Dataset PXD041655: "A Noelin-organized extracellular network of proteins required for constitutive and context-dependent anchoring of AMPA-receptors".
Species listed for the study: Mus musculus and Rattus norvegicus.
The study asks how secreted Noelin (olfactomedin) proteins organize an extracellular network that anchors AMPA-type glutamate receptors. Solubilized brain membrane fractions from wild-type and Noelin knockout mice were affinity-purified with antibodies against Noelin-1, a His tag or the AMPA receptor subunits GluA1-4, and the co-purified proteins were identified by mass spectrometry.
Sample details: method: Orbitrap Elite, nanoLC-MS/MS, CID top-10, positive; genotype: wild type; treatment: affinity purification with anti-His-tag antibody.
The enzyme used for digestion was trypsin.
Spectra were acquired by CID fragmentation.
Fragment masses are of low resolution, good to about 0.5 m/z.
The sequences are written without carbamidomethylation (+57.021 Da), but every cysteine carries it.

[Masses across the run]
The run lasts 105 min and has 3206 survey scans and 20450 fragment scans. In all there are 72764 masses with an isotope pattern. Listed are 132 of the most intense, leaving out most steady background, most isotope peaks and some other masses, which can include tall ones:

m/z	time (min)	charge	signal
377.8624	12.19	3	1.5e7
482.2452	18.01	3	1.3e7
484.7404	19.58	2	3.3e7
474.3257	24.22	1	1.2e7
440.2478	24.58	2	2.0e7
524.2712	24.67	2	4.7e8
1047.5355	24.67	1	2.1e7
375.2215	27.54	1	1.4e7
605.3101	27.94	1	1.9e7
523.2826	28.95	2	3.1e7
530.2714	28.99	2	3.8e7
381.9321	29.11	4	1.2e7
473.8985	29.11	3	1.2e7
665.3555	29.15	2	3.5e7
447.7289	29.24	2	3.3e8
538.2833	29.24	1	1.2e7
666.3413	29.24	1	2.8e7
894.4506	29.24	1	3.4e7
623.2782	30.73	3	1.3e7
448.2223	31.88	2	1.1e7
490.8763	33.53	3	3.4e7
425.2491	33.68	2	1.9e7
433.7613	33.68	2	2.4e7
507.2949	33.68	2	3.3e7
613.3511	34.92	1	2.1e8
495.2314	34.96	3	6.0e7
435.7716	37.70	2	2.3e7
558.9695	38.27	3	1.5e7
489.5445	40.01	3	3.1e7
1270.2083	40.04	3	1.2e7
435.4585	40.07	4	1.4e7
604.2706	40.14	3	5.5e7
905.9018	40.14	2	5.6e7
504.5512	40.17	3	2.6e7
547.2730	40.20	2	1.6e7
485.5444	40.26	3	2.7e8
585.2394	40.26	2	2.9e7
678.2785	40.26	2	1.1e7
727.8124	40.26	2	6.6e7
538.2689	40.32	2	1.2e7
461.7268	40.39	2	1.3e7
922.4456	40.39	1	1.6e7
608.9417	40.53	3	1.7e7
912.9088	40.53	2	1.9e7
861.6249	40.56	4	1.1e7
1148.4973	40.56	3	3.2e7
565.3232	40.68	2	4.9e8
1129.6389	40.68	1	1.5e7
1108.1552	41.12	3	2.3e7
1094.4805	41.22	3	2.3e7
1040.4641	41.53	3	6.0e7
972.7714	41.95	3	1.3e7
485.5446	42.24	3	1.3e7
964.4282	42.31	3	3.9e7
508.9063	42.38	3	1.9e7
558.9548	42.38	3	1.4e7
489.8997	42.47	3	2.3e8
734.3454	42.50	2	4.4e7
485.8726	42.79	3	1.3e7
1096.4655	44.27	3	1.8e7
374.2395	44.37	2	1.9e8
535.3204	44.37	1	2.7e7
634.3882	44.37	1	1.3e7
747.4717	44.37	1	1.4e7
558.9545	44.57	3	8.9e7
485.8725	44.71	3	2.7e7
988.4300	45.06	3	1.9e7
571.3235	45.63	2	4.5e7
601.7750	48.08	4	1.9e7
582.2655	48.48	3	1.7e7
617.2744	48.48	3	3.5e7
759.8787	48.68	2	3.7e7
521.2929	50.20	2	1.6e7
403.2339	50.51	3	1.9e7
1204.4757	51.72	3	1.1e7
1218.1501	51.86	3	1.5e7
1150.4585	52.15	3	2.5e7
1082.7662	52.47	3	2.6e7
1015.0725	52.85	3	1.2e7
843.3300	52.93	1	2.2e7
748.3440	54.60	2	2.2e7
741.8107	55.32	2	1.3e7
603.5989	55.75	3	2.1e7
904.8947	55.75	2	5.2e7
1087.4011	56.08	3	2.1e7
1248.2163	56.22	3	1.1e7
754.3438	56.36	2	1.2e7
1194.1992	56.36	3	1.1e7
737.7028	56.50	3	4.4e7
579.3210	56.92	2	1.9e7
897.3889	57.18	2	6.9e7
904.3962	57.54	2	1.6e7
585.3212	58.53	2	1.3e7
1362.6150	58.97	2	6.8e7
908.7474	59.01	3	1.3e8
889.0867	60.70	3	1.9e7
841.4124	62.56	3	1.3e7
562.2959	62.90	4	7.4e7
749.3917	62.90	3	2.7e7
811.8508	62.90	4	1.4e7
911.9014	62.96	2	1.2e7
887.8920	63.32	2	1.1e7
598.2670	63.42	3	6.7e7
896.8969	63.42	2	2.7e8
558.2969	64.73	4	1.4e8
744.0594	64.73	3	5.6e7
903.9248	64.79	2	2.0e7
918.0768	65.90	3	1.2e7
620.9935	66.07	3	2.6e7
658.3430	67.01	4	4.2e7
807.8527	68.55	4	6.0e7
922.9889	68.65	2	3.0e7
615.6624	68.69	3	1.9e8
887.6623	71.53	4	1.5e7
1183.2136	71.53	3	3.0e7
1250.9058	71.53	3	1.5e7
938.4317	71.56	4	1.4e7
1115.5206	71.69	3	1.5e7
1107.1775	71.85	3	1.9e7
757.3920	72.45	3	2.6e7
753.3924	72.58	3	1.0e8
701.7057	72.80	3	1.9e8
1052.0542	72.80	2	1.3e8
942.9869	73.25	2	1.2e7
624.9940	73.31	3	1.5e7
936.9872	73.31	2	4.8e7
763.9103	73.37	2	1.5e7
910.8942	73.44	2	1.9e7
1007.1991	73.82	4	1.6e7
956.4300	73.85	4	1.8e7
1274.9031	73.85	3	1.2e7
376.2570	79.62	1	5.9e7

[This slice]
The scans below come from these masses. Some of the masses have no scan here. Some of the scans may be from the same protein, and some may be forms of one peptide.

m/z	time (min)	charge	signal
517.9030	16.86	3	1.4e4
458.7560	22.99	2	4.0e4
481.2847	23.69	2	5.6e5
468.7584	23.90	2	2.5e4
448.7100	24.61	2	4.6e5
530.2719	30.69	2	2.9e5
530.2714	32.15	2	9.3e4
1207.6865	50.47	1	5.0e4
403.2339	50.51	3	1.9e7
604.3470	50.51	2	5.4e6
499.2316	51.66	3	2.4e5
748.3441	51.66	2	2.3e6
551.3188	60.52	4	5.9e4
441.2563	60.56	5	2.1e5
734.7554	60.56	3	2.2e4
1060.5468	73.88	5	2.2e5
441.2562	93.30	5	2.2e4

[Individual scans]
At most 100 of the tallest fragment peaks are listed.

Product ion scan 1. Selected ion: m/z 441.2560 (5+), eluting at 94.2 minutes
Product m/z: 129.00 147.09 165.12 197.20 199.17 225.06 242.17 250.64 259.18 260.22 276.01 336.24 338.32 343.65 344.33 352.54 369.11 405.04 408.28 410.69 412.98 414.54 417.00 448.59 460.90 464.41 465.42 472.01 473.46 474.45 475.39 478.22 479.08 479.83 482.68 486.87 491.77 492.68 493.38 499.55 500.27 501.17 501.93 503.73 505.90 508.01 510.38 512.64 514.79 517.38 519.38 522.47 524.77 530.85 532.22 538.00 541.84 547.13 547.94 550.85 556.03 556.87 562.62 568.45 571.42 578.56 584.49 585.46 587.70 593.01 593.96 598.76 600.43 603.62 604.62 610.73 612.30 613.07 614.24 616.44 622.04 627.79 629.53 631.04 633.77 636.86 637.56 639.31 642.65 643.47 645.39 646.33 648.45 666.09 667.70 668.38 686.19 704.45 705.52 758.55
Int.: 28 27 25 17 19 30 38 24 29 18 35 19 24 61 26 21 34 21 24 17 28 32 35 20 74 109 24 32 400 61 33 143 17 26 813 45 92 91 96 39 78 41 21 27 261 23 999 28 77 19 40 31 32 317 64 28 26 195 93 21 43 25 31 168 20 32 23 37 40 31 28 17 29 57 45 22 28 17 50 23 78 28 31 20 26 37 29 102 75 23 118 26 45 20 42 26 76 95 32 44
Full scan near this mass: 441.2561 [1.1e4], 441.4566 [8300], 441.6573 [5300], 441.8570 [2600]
Candidate sequences:
1. FQSHIIIRFDLKTETILK (0.98)
Fragment assignments: 147.09 y1, 704.45 y6, 473.46 y8 2+, 493.38 y12 3+, 568.45 y14 3+, 500.27 b4, 530.85 y9 2+ or y13 3+, 705.52 y6 isotope

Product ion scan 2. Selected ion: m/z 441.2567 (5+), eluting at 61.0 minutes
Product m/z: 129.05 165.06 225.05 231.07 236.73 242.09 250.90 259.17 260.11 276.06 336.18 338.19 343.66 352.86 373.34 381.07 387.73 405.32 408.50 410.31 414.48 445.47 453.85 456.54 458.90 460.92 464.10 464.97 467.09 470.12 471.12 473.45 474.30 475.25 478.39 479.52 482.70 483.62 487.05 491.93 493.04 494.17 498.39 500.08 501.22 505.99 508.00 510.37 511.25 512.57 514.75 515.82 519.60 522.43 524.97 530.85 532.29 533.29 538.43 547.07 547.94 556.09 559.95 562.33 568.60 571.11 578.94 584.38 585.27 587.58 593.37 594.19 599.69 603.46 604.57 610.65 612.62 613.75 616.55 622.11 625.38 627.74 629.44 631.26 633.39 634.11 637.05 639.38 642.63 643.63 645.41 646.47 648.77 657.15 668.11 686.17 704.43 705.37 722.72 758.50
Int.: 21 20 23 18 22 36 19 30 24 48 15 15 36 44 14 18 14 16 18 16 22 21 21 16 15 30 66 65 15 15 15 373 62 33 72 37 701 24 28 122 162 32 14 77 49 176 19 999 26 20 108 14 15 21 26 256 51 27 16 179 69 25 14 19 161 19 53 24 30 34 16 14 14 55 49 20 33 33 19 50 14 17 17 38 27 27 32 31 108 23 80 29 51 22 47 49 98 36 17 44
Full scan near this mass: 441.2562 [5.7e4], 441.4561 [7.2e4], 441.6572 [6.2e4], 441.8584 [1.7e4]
Same precursor as scan 1, but 33 min earlier. The peaks in common include scan 1's y6, y8 2+, y12 3+ and y14 3+.
Candidate sequences:
1. FQSHIIIRFDLKTETILK (0.95)
Fragment assignments: 603.46 y5, 704.43 y6, 473.45 y8 2+, 493.04 y12 3+, 568.60 y14 3+, 276.06 b2, 530.85 y9 2+ or y13 3+, 705.37 y6 isotope

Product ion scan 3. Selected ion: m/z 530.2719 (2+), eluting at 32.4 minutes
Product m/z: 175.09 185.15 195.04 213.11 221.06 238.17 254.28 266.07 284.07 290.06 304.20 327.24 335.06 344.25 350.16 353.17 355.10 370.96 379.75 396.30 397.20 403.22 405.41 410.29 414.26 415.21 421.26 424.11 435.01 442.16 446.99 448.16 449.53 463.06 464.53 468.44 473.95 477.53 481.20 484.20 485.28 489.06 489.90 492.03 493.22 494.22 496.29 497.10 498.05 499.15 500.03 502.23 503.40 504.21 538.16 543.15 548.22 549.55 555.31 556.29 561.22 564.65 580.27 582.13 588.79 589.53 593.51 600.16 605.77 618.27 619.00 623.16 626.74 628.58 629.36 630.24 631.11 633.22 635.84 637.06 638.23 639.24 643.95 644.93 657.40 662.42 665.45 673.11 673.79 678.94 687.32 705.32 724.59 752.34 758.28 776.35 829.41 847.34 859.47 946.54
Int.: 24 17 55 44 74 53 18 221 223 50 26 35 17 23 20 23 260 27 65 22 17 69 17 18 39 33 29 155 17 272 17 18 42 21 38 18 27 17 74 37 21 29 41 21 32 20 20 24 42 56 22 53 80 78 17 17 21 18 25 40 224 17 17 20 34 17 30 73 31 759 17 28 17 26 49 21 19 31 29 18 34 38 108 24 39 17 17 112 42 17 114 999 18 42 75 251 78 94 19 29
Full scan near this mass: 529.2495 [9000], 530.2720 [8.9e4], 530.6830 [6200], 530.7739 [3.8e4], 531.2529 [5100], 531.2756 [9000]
Candidate sequences:
1. QILSNDVDR (0.85)
Fragment assignments: 175.09 y1, 290.06 y2, 618.27 y5, 705.32 y6, 355.10 b3, 442.16 b4, 556.29 b5, 687.32 y6-H2O, 424.11 b4-H2O, 752.34 b7-H2O, 327.24 a3, 414.26 a4

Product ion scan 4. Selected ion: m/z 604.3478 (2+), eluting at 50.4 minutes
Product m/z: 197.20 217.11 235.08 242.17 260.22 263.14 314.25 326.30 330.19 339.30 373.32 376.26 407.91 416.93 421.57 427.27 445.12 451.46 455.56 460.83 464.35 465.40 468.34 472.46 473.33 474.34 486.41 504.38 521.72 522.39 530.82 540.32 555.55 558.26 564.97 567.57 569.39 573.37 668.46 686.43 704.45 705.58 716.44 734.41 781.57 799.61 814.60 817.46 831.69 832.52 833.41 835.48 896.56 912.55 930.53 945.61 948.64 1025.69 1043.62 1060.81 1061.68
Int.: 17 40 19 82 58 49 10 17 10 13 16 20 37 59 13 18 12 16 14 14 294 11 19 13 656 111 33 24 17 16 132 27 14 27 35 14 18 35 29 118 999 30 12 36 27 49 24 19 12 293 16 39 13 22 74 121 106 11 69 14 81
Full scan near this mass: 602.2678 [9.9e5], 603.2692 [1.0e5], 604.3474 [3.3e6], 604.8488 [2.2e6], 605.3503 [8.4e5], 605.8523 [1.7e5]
Candidate sequences:
1. FDLKTETILK (0.99)
Fragment assignments: 260.22 y2, 373.32 y3, 474.34 y4, 704.45 y6, 832.52 y7, 416.93 y7 2+, 945.61 y8, 473.33 y8 2+, 530.82 y9 2+, 263.14 b2, 376.26 b3, 504.38 b4, 734.41 b6, 835.48 b7, 948.64 b8, 1061.68 b9, 242.17 y2-H2O, 686.43 y6-H2O, 814.60 y7-H2O, 407.91 y7-H2O 2+, 464.35 y8-H2O 2+, 486.41 b4-H2O, 930.53 b8-H2O, 705.58 y6 isotope, 833.41 y7 isotope

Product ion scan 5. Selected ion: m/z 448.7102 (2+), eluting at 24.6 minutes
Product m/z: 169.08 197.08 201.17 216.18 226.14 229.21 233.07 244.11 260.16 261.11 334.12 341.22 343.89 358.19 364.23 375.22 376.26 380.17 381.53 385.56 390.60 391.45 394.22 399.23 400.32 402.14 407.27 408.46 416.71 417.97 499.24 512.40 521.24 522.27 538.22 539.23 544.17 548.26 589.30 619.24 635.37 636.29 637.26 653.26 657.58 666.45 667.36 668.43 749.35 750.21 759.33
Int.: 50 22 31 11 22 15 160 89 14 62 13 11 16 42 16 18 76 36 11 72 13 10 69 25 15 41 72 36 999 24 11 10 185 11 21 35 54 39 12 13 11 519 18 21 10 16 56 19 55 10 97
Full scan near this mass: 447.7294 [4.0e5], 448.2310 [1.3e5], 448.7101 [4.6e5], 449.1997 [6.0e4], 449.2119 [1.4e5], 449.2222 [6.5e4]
Candidate sequences:
1. MEFIDNK (0.95)
Fragment assignments: 376.26 y3, 521.24 b4, 358.19 y3-H2O, 233.07 a2, 380.17 a3, 244.11 y2-NH3 or b2-NH3, 636.29 y5 or b5, 522.27 b4 isotope

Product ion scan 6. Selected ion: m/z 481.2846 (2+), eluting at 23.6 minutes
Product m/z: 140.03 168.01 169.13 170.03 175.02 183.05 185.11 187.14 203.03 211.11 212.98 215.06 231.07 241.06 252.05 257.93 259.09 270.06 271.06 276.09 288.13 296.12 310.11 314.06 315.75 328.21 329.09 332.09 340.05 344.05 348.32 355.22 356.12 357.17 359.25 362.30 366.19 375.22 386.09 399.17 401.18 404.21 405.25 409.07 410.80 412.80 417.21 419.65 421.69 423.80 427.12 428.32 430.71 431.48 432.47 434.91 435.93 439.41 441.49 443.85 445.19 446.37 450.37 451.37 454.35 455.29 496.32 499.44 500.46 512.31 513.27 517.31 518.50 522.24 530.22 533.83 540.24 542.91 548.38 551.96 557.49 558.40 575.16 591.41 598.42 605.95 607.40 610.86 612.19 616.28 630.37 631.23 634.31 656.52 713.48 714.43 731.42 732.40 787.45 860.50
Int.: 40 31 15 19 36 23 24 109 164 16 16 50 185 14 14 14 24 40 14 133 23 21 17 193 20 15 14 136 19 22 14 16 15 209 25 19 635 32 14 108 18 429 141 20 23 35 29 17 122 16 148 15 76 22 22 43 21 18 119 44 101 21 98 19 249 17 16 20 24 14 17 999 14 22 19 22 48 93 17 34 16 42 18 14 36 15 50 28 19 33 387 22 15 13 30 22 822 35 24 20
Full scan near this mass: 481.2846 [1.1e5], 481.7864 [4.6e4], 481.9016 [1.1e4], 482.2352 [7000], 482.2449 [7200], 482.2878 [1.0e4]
Candidate sequences:
1. TETILKTR (0.99)
Fragment assignments: 175.02 y1, 276.09 y2, 404.21 y3, 517.31 y4, 630.37 y5, 731.42 y6, 366.19 y6 2+, 860.50 y7, 430.71 y7 2+, 231.07 b2, 332.09 b3, 445.19 b4, 558.40 b5, 787.45 b7, 713.48 y6-H2O, 357.17 y6-H2O 2+, 421.69 y7-H2O 2+, 314.06 b3-H2O, 427.12 b4-H2O, 540.24 b5-H2O, 203.03 a2, 417.21 a4, 405.25 y3 isotope, 446.37 b4 isotope, 518.50 y4 isotope, 631.23 y5 isotope, 732.40 y6 isotope

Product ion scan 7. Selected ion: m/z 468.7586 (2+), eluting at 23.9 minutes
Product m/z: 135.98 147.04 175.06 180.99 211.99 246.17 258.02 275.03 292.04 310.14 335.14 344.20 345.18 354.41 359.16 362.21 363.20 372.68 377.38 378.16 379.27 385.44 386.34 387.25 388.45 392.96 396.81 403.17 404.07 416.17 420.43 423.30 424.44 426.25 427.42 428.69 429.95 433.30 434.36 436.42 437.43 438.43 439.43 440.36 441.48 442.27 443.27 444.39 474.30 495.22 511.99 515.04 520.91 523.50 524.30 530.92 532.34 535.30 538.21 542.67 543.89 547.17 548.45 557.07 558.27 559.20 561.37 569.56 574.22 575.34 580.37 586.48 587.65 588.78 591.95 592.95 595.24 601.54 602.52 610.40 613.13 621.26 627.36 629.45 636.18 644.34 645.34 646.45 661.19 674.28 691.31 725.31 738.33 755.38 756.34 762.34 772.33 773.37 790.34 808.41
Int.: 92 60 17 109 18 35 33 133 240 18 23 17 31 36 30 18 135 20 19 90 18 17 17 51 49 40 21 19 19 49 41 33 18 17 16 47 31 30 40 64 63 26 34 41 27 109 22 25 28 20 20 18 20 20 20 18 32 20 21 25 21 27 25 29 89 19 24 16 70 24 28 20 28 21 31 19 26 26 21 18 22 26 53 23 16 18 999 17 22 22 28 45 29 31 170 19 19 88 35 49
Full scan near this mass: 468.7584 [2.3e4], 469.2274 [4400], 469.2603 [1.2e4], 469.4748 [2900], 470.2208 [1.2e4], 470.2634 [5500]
Candidate sequences:
1. YQSNVVVK (0.99)
Fragment assignments: 147.04 y1, 246.17 y2, 345.18 y3, 558.27 y5, 645.34 y6, 773.37 y7, 292.04 b2, 691.31 b6, 790.34 b7, 627.36 y6-H2O, 755.38 y7-H2O, 756.34 y7-NH3, 378.16 y7-H2O 2+, 275.03 b2-NH3, 574.22 b5-H2O, 674.28 b6-NH3, 559.20 y5 isotope, 575.34 b5-H2O isotope, 646.45 y6 isotope

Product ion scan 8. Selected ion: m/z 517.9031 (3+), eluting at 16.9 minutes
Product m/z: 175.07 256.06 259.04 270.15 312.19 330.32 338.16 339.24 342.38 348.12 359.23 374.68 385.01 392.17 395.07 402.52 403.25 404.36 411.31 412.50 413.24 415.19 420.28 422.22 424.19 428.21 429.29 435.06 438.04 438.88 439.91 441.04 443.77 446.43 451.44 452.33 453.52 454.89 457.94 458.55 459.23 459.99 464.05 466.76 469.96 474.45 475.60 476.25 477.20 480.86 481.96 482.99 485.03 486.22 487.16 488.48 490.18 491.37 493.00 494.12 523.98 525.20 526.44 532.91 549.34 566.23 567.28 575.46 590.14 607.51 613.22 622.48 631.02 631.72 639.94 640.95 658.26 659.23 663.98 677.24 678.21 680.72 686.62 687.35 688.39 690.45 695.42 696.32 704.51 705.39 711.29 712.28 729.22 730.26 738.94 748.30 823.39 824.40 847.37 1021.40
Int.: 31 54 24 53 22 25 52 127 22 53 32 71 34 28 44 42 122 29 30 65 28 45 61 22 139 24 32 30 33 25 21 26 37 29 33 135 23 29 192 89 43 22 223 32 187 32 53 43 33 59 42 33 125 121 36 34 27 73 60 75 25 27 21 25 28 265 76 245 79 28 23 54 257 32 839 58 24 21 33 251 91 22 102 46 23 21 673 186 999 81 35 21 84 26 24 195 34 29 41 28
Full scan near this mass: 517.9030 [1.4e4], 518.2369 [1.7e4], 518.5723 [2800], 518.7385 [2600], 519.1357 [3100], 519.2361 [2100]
Candidate sequences:
1. GSEEKPTQENNYR (0.99)
Fragment assignments: 452.33 y3, 695.42 y5, 823.39 y6, 575.46 y9 2+, 639.94 y10 2+, 704.51 y11 2+, 469.96 y11 3+, 748.30 y12 2+, 403.25 b4, 631.02 y10-H2O 2+, 485.03 b9-H2O 2+, 404.36 b4 isotope, 453.52 y3 isotope, 696.32 y5 isotope

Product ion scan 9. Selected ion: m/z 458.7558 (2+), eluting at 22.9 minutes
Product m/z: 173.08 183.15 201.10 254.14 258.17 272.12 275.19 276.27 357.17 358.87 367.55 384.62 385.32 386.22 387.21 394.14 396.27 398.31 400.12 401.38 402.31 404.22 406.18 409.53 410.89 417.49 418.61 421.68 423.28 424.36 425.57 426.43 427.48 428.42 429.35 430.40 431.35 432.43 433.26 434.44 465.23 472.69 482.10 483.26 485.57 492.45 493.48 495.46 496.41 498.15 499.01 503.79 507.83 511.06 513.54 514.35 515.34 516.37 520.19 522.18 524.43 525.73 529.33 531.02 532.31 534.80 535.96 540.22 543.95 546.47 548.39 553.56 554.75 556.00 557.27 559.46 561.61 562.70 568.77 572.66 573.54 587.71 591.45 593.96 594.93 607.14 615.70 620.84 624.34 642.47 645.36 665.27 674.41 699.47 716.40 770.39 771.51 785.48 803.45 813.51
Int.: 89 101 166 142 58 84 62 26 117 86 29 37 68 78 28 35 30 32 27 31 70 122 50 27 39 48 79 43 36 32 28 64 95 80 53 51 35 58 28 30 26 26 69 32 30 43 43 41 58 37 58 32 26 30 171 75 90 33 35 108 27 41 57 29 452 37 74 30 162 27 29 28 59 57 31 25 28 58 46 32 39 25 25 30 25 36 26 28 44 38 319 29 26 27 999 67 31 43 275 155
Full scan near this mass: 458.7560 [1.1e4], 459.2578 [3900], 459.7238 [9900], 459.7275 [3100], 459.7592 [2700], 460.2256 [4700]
Candidate sequences:
1. LSALQEQK (0.99)
Fragment assignments: 275.19 y2, 404.22 y3, 532.31 y4, 645.36 y5, 716.40 y6, 358.87 y6 2+, 803.45 y7, 201.10 b2, 272.12 b3, 385.32 b4, 770.39 b7, 386.22 y3-H2O, 515.34 y4-NH3, 183.15 b2-H2O, 254.14 b3-H2O, 624.34 b6-H2O, 173.08 a2, 516.37 y4-NH3 isotope, 771.51 b7 isotope

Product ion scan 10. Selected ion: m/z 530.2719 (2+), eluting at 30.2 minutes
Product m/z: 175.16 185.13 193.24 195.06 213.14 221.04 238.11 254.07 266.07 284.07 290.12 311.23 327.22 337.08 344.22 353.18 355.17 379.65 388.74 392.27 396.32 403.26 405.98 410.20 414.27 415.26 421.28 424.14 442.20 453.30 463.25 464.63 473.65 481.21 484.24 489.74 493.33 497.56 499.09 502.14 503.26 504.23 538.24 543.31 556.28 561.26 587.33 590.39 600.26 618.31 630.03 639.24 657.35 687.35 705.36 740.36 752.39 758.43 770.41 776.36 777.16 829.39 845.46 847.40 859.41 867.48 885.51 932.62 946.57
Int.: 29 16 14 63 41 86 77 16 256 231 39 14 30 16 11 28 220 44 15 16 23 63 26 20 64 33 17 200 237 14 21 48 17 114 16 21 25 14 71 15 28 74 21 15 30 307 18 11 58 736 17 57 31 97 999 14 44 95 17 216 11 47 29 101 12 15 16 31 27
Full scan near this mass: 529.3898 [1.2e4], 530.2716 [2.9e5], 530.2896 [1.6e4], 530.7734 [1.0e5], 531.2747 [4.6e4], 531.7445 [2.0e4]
The same precursor as scan 3, but 2 min earlier. Shared peaks include scan 3's b3, b4, b5, y1, y2, y5 and y6.
Candidate sequences:
1. QILSNDVDR (0.98)
Fragment assignments: 175.16 y1, 290.12 y2, 504.23 y4, 618.31 y5, 705.36 y6, 353.18 y6 2+, 355.17 b3, 442.20 b4, 556.28 b5, 770.41 b7, 600.26 y5-H2O, 687.35 y6-H2O, 424.14 b4-H2O, 538.24 b5-H2O, 752.39 b7-H2O, 327.22 a3, 414.27 a4

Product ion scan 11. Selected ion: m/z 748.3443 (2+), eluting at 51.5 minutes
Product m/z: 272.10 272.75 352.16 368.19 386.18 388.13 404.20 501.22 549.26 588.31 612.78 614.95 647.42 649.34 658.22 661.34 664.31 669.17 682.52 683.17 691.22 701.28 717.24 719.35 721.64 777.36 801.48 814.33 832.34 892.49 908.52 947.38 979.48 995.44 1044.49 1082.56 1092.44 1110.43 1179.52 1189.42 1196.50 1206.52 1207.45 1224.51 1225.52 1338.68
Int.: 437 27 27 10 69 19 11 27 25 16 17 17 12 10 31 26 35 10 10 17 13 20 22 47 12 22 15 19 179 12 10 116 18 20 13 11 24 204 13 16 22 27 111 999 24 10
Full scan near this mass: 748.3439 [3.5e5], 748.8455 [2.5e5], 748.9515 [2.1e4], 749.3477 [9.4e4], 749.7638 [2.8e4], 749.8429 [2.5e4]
Candidate sequences:
1. YSHISMLDYNPR (0.90)
Fragment assignments: 272.10 y2, 386.18 y3, 549.26 y4, 664.31 y5, 777.36 y6, 995.44 y8, 501.22 b4, 719.35 b6, 832.34 b7, 947.38 b8, 1110.43 b9, 1224.51 b10, 661.34 b11 2+, 1092.44 b9-H2O, 1206.52 b10-H2O, 1207.45 b10-NH3, 1196.50 a10, 1225.52 b10 isotope

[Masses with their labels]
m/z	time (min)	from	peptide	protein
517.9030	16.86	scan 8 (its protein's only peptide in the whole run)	GSEEKPTQENNYR	Slc20a2 (rests on one peptide)
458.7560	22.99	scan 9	LSALQEQK	Begain
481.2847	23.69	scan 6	TETILKTR	Olfm1
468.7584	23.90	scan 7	YQSNVVVK	Olfm2
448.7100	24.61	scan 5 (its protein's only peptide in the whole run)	MEFIDNK	Srf (rests on one peptide)
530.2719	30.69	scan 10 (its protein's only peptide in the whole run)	QILSNDVDR	ORF 2 (rests on one peptide)
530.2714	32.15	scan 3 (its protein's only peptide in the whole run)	QILSNDVDR	ORF 2 (rests on one peptide)
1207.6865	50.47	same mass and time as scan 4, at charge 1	FDLKTETILK	Olfm1
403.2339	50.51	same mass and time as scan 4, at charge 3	FDLKTETILK	Olfm1
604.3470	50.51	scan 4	FDLKTETILK	Olfm1
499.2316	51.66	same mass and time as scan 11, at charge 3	YSHISMLDYNPR	Olfm2
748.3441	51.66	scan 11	YSHISMLDYNPR	Olfm2
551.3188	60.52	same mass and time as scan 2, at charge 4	FQSHIIIRFDLKTETILK	Olfm1
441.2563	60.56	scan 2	FQSHIIIRFDLKTETILK	Olfm1
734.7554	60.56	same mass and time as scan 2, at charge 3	FQSHIIIRFDLKTETILK	Olfm1
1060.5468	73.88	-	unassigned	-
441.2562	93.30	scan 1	FQSHIIIRFDLKTETILK	Olfm1

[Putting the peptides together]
- Scans 1, 2, 4 and 6: 3 peptides of Noelin (Olfm1, Q62609, Rattus norvegicus). These scans cover residues 315-334 of its 485 residues.
- Scans 7 and 11: 2 peptides of Noelin-2 (Olfm2, Q8BM13). These scans cover residues 277-284 and 408-419 of its 448 residues.